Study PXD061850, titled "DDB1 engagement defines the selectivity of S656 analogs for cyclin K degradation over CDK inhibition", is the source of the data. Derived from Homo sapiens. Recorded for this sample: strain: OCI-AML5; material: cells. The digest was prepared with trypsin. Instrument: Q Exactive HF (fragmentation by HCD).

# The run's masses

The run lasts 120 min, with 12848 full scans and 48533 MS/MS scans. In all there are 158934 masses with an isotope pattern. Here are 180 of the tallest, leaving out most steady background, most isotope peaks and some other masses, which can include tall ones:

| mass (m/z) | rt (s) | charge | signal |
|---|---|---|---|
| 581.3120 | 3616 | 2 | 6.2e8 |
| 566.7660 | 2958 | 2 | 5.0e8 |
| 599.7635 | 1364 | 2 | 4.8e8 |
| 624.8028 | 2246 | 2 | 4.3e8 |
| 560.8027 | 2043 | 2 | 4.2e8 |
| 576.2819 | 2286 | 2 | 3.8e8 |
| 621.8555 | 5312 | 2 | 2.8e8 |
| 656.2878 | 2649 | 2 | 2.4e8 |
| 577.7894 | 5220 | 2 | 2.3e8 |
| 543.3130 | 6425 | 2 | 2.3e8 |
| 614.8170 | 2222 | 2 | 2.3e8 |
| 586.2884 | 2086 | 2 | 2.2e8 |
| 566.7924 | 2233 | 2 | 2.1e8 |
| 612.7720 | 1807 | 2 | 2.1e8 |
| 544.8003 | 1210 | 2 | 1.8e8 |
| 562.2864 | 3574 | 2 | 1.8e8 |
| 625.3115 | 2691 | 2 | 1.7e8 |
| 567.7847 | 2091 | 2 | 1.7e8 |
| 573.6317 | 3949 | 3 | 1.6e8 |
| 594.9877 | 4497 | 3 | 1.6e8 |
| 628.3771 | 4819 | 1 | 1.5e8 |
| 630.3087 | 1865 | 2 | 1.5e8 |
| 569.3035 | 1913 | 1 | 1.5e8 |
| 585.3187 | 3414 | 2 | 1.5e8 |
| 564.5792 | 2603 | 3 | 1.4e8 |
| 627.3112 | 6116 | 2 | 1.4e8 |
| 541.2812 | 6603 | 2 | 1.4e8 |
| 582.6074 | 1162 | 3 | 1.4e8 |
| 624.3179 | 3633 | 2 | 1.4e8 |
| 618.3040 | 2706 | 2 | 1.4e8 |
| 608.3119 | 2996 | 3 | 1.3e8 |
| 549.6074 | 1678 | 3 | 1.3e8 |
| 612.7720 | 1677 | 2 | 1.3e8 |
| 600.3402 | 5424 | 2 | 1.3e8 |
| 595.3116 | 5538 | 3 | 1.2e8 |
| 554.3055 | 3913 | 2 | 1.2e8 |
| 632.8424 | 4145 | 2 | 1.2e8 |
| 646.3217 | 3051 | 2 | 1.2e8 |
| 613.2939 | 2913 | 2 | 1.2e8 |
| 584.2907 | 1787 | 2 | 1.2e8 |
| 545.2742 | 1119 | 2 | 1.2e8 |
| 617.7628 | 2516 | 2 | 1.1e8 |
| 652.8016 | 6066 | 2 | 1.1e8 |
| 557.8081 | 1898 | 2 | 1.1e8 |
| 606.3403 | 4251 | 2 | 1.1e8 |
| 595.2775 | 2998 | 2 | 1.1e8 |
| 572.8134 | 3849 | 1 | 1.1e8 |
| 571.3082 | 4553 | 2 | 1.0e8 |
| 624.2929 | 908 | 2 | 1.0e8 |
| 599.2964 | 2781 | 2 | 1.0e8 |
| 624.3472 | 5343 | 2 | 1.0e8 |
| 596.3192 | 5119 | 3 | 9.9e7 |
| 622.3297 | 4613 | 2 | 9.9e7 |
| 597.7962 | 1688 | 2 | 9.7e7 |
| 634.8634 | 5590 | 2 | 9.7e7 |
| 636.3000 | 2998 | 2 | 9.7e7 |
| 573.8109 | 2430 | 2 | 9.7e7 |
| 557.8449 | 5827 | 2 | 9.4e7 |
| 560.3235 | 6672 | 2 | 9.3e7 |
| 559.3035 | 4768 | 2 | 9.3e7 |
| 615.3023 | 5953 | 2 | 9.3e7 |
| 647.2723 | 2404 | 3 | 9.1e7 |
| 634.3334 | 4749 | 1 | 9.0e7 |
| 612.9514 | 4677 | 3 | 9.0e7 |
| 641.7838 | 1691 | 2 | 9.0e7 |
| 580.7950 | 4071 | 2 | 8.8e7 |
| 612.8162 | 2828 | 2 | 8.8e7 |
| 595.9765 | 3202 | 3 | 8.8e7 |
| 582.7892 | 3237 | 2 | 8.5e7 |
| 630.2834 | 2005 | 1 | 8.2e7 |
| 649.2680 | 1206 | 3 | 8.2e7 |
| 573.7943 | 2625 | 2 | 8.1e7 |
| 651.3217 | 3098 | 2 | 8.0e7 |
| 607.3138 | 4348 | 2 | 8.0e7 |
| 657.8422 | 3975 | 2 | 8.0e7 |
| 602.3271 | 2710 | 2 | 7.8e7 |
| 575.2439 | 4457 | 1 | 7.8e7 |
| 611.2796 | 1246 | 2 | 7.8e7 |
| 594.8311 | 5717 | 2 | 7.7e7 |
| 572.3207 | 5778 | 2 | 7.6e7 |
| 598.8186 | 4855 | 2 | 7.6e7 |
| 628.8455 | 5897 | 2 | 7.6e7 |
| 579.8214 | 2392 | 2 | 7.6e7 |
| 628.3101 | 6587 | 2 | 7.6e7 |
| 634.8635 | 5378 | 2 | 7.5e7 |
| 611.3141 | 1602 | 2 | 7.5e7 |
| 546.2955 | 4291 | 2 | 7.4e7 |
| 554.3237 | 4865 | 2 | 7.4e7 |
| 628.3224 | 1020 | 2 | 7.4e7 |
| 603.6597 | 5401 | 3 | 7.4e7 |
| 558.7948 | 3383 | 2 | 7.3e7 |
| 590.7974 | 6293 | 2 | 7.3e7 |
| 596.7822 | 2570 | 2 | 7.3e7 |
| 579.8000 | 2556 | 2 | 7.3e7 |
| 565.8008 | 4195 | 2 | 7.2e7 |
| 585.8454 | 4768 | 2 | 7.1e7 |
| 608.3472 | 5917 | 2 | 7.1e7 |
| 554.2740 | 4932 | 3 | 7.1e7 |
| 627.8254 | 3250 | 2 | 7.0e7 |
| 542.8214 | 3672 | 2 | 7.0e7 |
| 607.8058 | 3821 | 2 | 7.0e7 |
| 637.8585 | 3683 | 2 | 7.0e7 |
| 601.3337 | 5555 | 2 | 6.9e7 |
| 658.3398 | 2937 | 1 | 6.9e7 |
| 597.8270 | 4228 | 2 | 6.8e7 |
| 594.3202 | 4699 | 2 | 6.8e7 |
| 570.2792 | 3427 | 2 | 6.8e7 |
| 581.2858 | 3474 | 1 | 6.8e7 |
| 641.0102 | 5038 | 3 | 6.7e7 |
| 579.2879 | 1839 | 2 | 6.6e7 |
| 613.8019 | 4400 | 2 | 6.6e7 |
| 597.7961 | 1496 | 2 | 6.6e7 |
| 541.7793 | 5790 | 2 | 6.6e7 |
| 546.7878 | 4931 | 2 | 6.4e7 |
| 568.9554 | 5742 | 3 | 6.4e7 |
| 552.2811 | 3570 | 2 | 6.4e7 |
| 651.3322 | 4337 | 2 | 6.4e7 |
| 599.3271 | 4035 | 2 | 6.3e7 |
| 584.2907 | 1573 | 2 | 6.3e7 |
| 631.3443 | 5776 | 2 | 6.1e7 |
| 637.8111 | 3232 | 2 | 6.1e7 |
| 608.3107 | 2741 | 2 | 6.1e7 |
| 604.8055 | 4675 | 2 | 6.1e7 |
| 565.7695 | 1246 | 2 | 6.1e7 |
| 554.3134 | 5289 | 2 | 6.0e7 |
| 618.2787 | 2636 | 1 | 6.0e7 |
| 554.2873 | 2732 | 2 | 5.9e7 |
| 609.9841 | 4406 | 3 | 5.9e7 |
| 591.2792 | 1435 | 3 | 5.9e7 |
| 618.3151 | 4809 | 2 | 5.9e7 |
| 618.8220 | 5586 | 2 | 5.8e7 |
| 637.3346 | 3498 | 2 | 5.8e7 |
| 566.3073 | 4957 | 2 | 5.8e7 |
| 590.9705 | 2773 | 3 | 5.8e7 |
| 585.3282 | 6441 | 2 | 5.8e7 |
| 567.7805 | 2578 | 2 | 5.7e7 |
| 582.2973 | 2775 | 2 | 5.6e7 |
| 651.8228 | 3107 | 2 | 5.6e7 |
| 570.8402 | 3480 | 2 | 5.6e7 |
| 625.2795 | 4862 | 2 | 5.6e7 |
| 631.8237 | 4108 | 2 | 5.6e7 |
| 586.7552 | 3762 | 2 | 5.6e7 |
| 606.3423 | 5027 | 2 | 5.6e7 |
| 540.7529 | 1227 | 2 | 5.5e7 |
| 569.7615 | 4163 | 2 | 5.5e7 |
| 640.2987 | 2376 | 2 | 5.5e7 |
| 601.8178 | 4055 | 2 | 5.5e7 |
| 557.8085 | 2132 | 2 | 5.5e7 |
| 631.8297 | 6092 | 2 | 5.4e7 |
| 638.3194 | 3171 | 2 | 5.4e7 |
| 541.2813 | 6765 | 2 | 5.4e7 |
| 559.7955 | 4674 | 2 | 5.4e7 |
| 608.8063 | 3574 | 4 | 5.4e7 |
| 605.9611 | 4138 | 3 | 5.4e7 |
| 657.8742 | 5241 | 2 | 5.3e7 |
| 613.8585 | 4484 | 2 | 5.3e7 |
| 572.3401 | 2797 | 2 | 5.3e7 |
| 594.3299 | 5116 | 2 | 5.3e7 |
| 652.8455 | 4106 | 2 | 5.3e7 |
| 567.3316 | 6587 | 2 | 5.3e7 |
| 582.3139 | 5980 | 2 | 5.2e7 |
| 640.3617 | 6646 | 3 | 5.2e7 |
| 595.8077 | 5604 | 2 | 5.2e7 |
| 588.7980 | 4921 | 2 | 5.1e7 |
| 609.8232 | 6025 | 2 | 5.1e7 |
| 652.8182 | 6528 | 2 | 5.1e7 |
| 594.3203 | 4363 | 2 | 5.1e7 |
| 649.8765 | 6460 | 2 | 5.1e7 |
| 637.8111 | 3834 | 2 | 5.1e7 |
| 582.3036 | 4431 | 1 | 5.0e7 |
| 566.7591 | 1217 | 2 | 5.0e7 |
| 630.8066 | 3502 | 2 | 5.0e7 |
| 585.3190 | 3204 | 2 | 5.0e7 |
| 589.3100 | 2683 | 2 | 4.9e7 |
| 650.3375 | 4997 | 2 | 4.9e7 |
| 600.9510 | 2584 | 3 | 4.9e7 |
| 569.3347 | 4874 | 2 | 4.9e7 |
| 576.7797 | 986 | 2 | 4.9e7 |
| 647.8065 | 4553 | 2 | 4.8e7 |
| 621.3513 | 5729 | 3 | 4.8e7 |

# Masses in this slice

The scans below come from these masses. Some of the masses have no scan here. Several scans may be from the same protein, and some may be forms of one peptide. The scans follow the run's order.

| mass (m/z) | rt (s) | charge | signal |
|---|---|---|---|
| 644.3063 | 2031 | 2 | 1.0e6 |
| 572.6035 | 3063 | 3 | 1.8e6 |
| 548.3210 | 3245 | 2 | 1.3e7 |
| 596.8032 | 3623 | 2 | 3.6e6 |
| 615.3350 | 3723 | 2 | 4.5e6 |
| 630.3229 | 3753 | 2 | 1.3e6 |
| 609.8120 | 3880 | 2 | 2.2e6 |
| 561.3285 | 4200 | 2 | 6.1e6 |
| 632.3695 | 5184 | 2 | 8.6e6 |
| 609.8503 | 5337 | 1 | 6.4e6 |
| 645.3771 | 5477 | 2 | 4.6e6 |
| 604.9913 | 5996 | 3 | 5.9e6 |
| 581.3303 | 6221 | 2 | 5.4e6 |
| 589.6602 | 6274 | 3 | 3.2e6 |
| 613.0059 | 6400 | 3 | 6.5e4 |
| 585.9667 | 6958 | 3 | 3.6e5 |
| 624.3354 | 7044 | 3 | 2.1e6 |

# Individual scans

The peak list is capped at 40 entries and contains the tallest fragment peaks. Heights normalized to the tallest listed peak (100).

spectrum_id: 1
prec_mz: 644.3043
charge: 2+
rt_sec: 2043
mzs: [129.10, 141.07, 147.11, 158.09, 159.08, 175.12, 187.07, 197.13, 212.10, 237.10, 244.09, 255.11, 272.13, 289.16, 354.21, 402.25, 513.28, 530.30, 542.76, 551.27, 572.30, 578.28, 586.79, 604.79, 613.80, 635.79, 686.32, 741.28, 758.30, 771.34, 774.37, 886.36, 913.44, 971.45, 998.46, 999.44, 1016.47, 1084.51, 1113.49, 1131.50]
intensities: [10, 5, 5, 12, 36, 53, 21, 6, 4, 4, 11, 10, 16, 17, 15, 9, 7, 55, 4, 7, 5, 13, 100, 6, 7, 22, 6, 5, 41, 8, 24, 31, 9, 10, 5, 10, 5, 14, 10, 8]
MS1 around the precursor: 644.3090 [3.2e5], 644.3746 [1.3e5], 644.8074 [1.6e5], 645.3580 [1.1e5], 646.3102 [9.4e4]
Putative peptide: DAGNREDQINR - 99%
Fragment assignments:
- 158.09: y1-NH3
- 159.08: a2
- 175.12: y1
- 187.07: b2
- 244.09: b3
- 272.13: y2-NH3
- 289.16: y2
- 402.25: y3
- 513.28: y4-NH3
- 530.30: y4
- 542.76: y9-NH3(2+)
- 551.27: y9(2+)
- 578.28: y10-NH3(2+)
- 586.79: y10(2+)
- 635.79: parent-NH3(2+)
- 741.28: b7-NH3
- 758.30: b7
- 774.37: y6
- 886.36: b8
- 913.44: y7-NH3
- 971.45: a9
- 999.44: b9
- 1084.51: y9-NH3
- 1113.49: b10

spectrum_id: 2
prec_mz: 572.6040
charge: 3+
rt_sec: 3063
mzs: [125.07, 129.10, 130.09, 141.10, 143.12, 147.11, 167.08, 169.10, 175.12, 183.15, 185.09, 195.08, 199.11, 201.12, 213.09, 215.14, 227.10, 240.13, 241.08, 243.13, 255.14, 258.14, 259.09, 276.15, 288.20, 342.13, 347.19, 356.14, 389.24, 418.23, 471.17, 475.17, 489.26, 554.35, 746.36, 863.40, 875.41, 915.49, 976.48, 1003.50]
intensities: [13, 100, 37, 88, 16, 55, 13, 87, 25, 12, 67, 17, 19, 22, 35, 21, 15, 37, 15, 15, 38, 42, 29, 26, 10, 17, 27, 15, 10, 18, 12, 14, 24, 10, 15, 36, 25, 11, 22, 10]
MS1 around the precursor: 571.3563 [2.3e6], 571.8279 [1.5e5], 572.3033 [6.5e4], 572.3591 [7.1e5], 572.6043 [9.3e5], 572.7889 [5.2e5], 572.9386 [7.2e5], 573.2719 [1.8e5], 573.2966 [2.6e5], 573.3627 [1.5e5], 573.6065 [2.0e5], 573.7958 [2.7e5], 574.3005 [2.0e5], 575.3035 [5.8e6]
Putative peptide: DPEEIEKEEQAAAEK - 99%
Fragment assignments:
- 129.10: y1-H2O
- 130.09: y1-NH3
- 147.11: y1
- 185.09: a2
- 195.08: b2-H2O
- 213.09: b2
- 258.14: y2-H2O
- 276.15: y2
- 342.13: b3
- 347.19: y3
- 356.14: PEE internal
- 418.23: y4
- 471.17: b4
- 489.26: y5
- 746.36: y7
- 875.41: y8
- 1003.50: y9

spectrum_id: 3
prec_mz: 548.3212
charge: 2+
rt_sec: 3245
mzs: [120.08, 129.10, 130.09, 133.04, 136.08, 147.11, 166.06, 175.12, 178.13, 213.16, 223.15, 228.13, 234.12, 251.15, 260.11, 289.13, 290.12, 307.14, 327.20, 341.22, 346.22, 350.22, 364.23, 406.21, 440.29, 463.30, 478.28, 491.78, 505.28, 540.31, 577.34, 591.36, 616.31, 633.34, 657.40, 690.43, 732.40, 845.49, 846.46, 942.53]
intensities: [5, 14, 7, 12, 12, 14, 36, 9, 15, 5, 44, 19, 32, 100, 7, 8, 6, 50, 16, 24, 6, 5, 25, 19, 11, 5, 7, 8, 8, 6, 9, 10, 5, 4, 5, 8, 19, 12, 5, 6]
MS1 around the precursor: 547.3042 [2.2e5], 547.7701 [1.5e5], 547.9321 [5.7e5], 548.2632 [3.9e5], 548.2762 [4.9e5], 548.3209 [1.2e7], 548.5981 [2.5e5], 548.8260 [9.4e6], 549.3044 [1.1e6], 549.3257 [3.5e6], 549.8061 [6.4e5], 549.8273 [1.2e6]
Putative peptide: LHIVQVVC(cam)K - 99%
Fragment assignments:
- 129.10: y1-H2O
- 130.09: y1-NH3
- 133.04: immonium C(cam)
- 147.11: y1
- 213.16: IV internal
- 223.15: a2
- 228.13: VQ internal
- 251.15: b2
- 260.11: VC(cam) internal
- 289.13: y2-H2O
- 290.12: y2-NH3
- 307.14: y2
- 327.20: VQV internal
- 341.22: IVQ internal
- 346.22: b3-H2O
- 350.22: HIV internal
- 364.23: b3
- 406.21: y3
- 440.29: IVQV internal
- 463.30: b4
- 478.28: HIVQ internal
- 491.78: y8(2+)
- 505.28: y4
- 591.36: b5
- 616.31: y5-NH3
- 633.34: y5
- 690.43: b6
- 732.40: y6
- 845.49: y7

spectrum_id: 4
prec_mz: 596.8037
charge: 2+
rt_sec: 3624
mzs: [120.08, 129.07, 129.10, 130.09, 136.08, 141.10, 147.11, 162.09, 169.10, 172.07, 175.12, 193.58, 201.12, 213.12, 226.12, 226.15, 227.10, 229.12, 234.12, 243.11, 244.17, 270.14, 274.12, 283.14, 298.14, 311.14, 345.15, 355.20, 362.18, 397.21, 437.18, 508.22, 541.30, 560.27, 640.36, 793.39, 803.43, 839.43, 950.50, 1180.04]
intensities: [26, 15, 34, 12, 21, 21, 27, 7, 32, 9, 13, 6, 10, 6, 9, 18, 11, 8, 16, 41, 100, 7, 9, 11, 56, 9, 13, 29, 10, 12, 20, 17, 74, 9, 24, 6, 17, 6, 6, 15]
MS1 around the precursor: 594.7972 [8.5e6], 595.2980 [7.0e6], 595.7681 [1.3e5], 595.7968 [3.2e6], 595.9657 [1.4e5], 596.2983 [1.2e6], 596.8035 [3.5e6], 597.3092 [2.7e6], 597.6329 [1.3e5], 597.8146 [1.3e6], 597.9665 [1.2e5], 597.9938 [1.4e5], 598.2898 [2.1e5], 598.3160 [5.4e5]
Putative peptide: AGNFYVPAEPK - 99%
Fragment assignments:
- 120.08: immonium F
- 129.07: b2
- 129.10: y1-H2O
- 130.09: y1-NH3
- 136.08: immonium Y
- 141.10: PA-CO internal
- 147.11: y1
- 169.10: PA internal
- 172.07: GN internal
- 226.15: y2-H2O
- 227.10: EP internal
- 243.11: b3
- 244.17: y2
- 283.14: FY-CO internal
- 298.14: PAE internal
- 311.14: FY internal
- 355.20: y3-H2O
- 397.21: VPAE internal
- 541.30: y5
- 640.36: y6
- 803.43: y7
- 950.50: y8

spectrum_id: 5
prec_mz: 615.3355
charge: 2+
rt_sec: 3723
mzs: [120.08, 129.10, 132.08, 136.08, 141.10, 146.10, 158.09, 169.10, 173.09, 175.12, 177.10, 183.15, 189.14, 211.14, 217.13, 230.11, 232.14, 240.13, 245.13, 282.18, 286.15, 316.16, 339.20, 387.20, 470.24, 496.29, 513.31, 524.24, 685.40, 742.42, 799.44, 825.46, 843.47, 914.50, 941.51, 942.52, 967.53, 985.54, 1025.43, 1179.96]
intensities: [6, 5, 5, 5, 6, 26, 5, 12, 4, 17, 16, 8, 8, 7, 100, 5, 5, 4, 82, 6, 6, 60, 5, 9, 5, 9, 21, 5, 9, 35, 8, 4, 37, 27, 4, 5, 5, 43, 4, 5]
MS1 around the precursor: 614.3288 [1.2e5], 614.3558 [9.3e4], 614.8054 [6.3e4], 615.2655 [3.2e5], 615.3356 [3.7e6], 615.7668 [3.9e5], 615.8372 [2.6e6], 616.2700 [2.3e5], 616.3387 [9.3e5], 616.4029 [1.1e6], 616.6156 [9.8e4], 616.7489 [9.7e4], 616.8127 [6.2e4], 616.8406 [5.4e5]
Putative peptide: (+26)-FAAATGATPIAGR - 80%
Fragment assignments:
- 120.08: immonium F
- 146.10: a1
- 158.09: y1-NH3
- 173.09: AT internal
- 175.12: y1
- 183.15: PI-CO internal
- 211.14: PI internal
- 217.13: a2
- 230.11: ATG internal
- 232.14: y2
- 245.13: b2
- 282.18: PIA internal
- 286.15: y3-NH3
- 316.16: b3
- 339.20: PIAG internal
- 387.20: b4
- 470.24: b5-H2O
- 496.29: y5-NH3
- 513.31: y5
- 685.40: y7
- 742.42: y8
- 825.46: y9-H2O
- 843.47: y9
- 914.50: y10
- 967.53: y11-H2O
- 985.54: y11

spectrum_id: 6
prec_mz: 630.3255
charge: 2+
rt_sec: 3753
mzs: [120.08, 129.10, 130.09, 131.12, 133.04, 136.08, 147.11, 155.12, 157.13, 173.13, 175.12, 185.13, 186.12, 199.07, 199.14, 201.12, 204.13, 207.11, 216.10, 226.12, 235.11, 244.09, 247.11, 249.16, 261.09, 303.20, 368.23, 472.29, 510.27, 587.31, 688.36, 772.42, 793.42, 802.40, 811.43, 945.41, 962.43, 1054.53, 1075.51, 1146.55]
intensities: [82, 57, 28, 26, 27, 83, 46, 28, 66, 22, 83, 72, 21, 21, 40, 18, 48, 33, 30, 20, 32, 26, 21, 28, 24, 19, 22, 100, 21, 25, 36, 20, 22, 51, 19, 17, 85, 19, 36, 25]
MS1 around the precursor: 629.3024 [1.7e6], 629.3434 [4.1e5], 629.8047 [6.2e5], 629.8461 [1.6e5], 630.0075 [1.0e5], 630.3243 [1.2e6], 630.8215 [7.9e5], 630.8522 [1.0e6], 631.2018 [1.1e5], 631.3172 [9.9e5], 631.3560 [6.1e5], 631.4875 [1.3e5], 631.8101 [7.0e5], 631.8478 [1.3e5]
Putative peptide: IALC(cam)NTDSPLR - 99%
Fragment assignments:
- 133.04: immonium C(cam)
- 157.13: a2
- 175.12: y1
- 185.13: b2
- 216.10: NT internal
- 368.23: y3-NH3
- 472.29: y4
- 587.31: y5
- 688.36: y6
- 802.40: y7
- 945.41: y8-NH3
- 962.43: y8
- 1075.51: y9
- 1146.55: y10

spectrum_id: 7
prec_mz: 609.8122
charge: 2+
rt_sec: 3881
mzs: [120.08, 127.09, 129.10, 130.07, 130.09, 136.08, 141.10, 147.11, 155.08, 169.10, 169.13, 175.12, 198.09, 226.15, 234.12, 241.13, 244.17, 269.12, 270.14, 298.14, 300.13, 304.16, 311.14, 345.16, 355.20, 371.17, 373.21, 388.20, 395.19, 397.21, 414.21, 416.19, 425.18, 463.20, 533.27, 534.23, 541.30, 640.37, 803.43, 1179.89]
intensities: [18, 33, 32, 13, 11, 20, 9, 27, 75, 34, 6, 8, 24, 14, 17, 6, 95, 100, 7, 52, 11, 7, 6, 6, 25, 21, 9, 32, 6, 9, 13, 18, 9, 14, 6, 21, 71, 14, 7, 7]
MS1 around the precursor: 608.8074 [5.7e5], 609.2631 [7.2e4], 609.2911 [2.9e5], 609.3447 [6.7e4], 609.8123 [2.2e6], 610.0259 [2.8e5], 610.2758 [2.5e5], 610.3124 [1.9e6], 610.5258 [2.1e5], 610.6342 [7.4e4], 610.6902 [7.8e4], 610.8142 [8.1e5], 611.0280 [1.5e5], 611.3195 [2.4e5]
Against scan 4, the neutral mass is about 26.02 Da heavier. The peaks in common include scan 4's y1, y2, y5, y6 and y7. Shifted by that mass: that scan's b2 to 155.08, b3 to 269.12.
Putative peptide: (+26)-AGNFYVPAEPK - 90%
Fragment assignments:
- 120.08: immonium F
- 127.09: a2
- 129.10: y1-H2O
- 130.09: y1-NH3
- 136.08: immonium Y
- 141.10: PA-CO internal
- 147.11: y1
- 155.08: b2
- 169.10: PA internal
- 226.15: y2-H2O
- 241.13: a3
- 244.17: y2
- 269.12: b3
- 298.14: PAE internal
- 311.14: FY internal
- 355.20: y3-H2O
- 373.21: y3
- 388.20: a4
- 395.19: PAEP internal
- 397.21: VPAE internal
- 416.19: b4
- 425.18: NFY internal
- 541.30: y5
- 640.37: y6
- 803.43: y7

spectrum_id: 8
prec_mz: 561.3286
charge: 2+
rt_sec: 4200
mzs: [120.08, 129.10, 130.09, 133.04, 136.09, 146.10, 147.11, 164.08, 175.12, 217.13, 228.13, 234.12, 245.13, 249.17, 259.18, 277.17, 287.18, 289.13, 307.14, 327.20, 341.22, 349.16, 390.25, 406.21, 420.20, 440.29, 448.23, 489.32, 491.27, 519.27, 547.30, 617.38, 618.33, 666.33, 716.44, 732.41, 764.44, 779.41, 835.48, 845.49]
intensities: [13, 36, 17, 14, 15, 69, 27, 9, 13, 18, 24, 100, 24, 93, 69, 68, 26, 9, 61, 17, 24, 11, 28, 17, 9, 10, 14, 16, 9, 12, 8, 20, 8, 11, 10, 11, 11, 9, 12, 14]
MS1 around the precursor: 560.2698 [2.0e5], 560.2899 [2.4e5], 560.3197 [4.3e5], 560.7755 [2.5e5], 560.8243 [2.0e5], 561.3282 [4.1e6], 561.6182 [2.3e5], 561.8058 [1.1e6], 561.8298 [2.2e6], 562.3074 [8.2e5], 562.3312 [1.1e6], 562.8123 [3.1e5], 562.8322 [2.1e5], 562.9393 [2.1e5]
Compared with scan 3, the neutral mass is about 26.01 Da heavier. Shared peaks include scan 3's y1, y2, y3, y6 and y7. Moved by the same mass: scan 3's b2 to 277.17, b3 to 390.25, b4 to 489.32, b5 to 617.38, b6 to 716.44.
Putative peptide: (+26)-LHIVQVVC(cam)K - 85%
Fragment assignments:
- 129.10: y1-H2O
- 130.09: y1-NH3
- 133.04: immonium C(cam)
- 147.11: y1
- 249.17: a2
- 277.17: b2
- 289.13: y2-H2O
- 307.14: y2
- 327.20: VQV internal
- 341.22: IVQ internal
- 390.25: b3
- 406.21: y3
- 440.29: IVQV internal
- 489.32: b4
- 617.38: b5
- 716.44: b6
- 732.41: y6
- 845.49: y7

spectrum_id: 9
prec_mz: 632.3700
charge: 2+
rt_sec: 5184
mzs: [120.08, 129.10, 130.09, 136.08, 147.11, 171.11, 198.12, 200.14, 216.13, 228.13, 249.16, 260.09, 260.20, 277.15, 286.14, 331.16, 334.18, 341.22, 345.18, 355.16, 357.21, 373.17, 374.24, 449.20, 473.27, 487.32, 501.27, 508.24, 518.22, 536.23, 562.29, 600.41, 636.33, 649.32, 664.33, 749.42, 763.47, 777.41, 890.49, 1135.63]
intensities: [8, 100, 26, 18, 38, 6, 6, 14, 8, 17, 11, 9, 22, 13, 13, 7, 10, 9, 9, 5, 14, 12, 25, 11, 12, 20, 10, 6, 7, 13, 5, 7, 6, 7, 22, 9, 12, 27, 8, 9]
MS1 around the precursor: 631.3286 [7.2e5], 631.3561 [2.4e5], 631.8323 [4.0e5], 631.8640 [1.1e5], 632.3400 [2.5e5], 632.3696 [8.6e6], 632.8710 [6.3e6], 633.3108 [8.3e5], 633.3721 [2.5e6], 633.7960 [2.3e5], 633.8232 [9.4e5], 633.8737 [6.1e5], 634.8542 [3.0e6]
Putative peptide: KSDGIYIINLK - 99%
Fragment assignments:
- 129.10: y1-H2O
- 130.09: y1-NH3
- 136.08: immonium Y
- 147.11: y1
- 171.11: GI internal
- 198.12: b2-H2O
- 200.14: IN-CO internal
- 216.13: b2
- 228.13: IN internal
- 249.16: IY-CO internal
- 260.09: SDG internal
- 260.20: y2
- 277.15: IY internal
- 286.14: DGI internal
- 331.16: b3
- 334.18: GIY internal
- 341.22: IIN internal
- 357.21: y3-NH3
- 373.17: SDGI internal
- 374.24: y3
- 449.20: DGIY internal
- 473.27: a5
- 487.32: y4
- 501.27: b5
- 600.41: y5
- 636.33: a6
- 664.33: b6
- 749.42: a7
- 763.47: y6
- 777.41: b7
- 890.49: b8
- 1135.63: y10

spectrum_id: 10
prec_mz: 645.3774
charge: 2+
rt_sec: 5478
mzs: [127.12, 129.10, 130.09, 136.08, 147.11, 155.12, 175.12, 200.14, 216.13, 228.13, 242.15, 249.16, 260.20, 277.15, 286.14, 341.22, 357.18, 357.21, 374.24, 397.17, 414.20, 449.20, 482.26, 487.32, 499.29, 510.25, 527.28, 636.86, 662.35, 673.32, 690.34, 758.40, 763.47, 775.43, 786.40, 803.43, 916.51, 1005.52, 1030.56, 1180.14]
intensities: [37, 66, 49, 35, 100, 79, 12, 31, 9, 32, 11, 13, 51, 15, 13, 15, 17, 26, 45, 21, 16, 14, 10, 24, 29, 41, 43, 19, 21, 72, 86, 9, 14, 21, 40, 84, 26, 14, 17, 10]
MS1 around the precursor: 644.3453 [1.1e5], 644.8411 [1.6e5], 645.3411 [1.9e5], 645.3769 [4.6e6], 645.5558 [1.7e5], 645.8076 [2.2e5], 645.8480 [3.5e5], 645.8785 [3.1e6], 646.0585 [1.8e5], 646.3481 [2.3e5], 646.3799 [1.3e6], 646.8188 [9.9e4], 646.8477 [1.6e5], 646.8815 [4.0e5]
Relative to scan 9, the neutral mass is about 26.01 Da heavier. The peaks in common include that scan's y1, y2, y3, y4 and y6. Moved by the same mass: that scan's b2 to 242.15, b3 to 357.18, b5 to 527.28, b6 to 690.34, b7 to 803.43.
Putative peptide: (+26)-KSDGIYIINLK - 85%
Fragment assignments:
- 127.12: a1
- 129.10: y1-H2O
- 130.09: y1-NH3
- 136.08: immonium Y
- 147.11: y1
- 155.12: b1
- 200.14: IN-CO internal
- 228.13: IN internal
- 242.15: b2
- 249.16: IY-CO internal
- 260.20: y2
- 277.15: IY internal
- 286.14: DGI internal
- 341.22: IIN internal
- 357.18: b3
- 357.21: y3-NH3
- 374.24: y3
- 397.17: b4-NH3
- 414.20: b4
- 449.20: DGIY internal
- 487.32: y4
- 499.29: a5
- 510.25: b5-NH3
- 527.28: b5
- 636.86: parent-NH3(2+)
- 662.35: a6
- 673.32: b6-NH3
- 690.34: b6
- 763.47: y6
- 775.43: a7
- 786.40: b7-NH3
- 803.43: b7
- 916.51: b8
- 1030.56: b9

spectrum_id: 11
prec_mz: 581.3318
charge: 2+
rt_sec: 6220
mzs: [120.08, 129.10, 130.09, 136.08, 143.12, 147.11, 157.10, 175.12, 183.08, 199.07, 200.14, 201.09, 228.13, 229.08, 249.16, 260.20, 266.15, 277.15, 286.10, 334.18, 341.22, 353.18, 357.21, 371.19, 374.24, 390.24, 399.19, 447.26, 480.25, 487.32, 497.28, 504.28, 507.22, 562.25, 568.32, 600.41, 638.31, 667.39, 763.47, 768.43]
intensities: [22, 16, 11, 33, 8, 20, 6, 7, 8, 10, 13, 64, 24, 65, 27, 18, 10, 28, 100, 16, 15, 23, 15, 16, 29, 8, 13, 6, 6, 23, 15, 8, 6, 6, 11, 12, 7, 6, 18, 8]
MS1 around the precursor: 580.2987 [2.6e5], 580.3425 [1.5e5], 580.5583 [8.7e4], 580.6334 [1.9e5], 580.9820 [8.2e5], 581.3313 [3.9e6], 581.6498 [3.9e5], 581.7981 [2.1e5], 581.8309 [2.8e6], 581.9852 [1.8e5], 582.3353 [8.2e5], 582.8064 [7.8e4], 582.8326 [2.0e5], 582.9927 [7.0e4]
Relative to scan 10, the neutral mass is about 128.09 Da lighter. Shared peaks include that scan's y1, y2, y3, y4 and y6. Moved by the same mass: that scan's b3 to 229.08 (b2 here), b4 to 286.10 (b3 here), b5 to 399.19 (b4 here), b6 to 562.25 (b5 here).
Putative peptide: (+26)-SDGIYIINLK - 90%
Fragment assignments:
- 129.10: y1-H2O
- 130.09: y1-NH3
- 136.08: immonium Y
- 147.11: y1
- 200.14: IN-CO internal
- 201.09: a2
- 228.13: IN internal
- 229.08: b2
- 249.16: IY-CO internal
- 260.20: y2
- 277.15: IY internal
- 286.10: b3
- 334.18: GIY internal
- 341.22: IIN internal
- 357.21: y3-NH3
- 371.19: a4
- 374.24: y3
- 390.24: IYI internal
- 399.19: b4
- 447.26: GIYI internal
- 487.32: y4
- 504.28: YIIN internal
- 562.25: b5
- 600.41: y5
- 763.47: y6

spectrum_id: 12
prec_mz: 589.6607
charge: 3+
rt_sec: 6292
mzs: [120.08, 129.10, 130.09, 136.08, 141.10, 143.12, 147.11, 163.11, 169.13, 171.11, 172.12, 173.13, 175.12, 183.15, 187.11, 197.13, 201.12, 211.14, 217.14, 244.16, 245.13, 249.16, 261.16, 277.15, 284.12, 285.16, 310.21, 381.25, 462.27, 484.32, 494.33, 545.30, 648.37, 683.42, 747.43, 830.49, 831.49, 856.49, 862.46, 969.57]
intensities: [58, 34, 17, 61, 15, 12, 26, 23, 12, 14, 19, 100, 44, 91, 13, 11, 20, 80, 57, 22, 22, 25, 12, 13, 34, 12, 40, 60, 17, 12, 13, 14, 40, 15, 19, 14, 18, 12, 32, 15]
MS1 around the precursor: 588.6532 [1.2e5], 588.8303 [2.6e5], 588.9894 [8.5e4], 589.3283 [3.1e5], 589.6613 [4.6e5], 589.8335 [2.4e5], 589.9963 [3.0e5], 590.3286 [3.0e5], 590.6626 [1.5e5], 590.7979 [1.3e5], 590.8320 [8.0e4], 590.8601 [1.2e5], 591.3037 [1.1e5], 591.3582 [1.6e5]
Putative peptide: (+26)-AIVAIENPADVSVISSR - 90%
Fragment assignments:
- 175.12: y1
- 183.15: a2
- 211.14: b2
- 284.12: PAD internal
- 310.21: b3
- 381.25: b4
- 462.27: y4
- 494.33: b5
- 648.37: y6
- 747.43: y7
- 862.46: y8

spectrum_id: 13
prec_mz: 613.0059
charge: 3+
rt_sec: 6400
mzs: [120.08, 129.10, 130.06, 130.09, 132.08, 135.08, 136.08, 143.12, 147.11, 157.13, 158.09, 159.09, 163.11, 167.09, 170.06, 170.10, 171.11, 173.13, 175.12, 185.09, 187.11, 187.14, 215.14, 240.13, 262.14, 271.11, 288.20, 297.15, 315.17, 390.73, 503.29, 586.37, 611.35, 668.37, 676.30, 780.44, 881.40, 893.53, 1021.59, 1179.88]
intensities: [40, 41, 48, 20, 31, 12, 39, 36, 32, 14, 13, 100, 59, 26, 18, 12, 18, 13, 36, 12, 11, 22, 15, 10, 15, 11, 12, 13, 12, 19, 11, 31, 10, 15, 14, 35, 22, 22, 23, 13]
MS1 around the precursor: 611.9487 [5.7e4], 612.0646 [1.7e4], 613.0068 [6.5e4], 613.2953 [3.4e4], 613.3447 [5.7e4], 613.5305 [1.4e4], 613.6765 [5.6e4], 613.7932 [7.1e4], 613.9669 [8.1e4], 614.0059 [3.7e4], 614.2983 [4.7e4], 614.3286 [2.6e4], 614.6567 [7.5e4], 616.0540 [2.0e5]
Putative peptide: WTTLNSLQLH(cam)GLQLR - 75%
Fragment assignments:
- 158.09: y1-NH3
- 159.09: immonium W
- 175.12: y1
- 288.20: y2
- 297.15: LNS-H2O internal
- 315.17: LNS internal
- 390.73: y6(2+)
- 586.37: y5
- 611.35: y10(2+)
- 668.37: y11(2+)
- 780.44: y6
- 893.53: y7
- 1021.59: y8

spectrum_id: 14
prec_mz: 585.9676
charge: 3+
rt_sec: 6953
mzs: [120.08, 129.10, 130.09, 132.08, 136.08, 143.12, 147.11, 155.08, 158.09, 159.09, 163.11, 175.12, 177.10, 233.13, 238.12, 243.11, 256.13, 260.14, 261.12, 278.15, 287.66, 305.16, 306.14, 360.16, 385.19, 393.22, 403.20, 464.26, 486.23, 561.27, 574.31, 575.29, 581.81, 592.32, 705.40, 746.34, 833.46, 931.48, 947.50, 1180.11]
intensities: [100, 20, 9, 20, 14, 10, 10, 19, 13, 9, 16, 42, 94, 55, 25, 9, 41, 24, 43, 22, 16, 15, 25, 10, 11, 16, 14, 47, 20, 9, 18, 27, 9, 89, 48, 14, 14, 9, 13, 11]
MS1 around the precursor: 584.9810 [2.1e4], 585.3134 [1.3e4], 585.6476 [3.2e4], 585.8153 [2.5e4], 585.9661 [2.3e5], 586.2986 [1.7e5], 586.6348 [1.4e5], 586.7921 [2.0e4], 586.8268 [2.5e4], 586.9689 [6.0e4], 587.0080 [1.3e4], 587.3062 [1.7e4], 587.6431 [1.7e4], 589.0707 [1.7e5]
Putative peptide: (cam)-FTPGTFTNQIQAAFR - 70%
Fragment assignments:
- 120.08: immonium F
- 155.08: PG internal
- 158.09: y1-NH3
- 175.12: y1
- 177.10: a1
- 238.12: TPG-H2O internal
- 243.11: NQ internal
- 256.13: TPG internal
- 278.15: a2
- 305.16: y2-NH3
- 306.14: b2
- 385.19: b3-H2O
- 393.22: y3
- 403.20: b3
- 464.26: y4
- 561.27: b5
- 575.29: y5-NH3
- 592.32: y5
- 705.40: y6
- 833.46: y7
- 947.50: y8

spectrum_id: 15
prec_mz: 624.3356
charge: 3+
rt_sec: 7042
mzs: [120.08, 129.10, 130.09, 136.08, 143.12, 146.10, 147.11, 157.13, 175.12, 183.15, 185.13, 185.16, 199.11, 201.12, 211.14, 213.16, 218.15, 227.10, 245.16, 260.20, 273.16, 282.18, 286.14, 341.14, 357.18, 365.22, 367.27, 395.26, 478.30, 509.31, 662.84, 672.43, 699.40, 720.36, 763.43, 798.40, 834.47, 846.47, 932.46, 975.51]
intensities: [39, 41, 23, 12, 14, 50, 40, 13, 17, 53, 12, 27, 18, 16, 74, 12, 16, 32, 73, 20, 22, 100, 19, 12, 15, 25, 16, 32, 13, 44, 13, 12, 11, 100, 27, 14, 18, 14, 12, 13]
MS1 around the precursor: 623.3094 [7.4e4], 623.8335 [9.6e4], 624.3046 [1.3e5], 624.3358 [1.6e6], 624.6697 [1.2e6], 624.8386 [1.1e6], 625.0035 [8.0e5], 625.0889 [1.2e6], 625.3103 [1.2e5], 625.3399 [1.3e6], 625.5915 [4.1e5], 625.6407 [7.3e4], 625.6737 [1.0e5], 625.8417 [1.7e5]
Putative peptide: (+26)-LAALNPESNTAGLDIFAK - 90%
Fragment assignments:
- 120.08: immonium F
- 129.10: y1-H2O
- 130.09: y1-NH3
- 147.11: y1
- 157.13: AL-CO internal
- 183.15: a2
- 185.13: AL internal
- 199.11: PE-CO internal
- 201.12: y2-NH3
- 211.14: b2
- 218.15: y2
- 227.10: PE internal
- 282.18: b3
- 286.14: GLD internal
- 341.14: NPE internal
- 357.18: AGLD internal
- 365.22: y3
- 367.27: a4
- 395.26: b4
- 478.30: y4
- 509.31: b5
- 763.43: y7
- 834.47: y8

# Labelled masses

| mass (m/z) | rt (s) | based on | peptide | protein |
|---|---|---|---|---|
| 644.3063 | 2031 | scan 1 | DAGNREDQINR | RPL7 |
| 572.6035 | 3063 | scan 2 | DPEEIEKEEQAAAEK | RPSA (or a close relative) |
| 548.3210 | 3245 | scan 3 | LHIVQVVC(cam)K | CLIC1 |
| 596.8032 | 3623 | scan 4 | AGNFYVPAEPK | RPL7 |
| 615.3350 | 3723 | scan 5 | (+26)-FAAATGATPIAGR (uncertain) | RPSA (or a close relative), if the peptide is right |
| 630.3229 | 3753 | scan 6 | IALC(cam)NTDSPLR | RPSA (or a close relative) |
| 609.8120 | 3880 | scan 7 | (+26)-AGNFYVPAEPK | RPL7 |
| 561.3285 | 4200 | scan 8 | (+26)-LHIVQVVC(cam)K | CLIC1 |
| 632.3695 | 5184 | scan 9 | KSDGIYIINLK | RPSA (or a close relative) |
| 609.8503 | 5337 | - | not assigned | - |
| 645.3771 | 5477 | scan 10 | (+26)-KSDGIYIINLK | RPSA (or a close relative) |
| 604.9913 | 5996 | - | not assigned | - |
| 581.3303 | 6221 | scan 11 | (+26)-SDGIYIINLK | RPSA (or a close relative) |
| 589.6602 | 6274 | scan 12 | (+26)-AIVAIENPADVSVISSR | RPSA (or a close relative) |
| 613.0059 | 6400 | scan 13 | WTTLNSLQLH(cam)GLQLR (uncertain) | NSUN2, if the peptide is right |
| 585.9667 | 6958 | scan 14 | (cam)-FTPGTFTNQIQAAFR (uncertain) | RPSA, if the peptide is right |
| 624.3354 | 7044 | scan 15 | (+26)-LAALNPESNTAGLDIFAK | CLIC1 |

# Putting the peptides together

- Scans 1, 4 and 7: 2 peptides of Large ribosomal subunit protein uL30 (RPL7, P18124). These scans cover residues 78-88 and 232-242 of its 248 residues.
- Scans 2, 6, 9, 10, 11 and 12: 5 peptides of Small ribosomal subunit protein uS2 (RPSA, P08865). These scans cover residues 42-52, 64-80, 145-155 and 206-220 of its 295 residues. Each could also come from a close relative. Scans 5 and 14 may belong here too.
- Scans 3, 8 and 15: 2 peptides of Chloride intracellular channel protein 1 (CLIC1, O00299). These scans cover residues 96-113 and 184-192 of its 241 residues.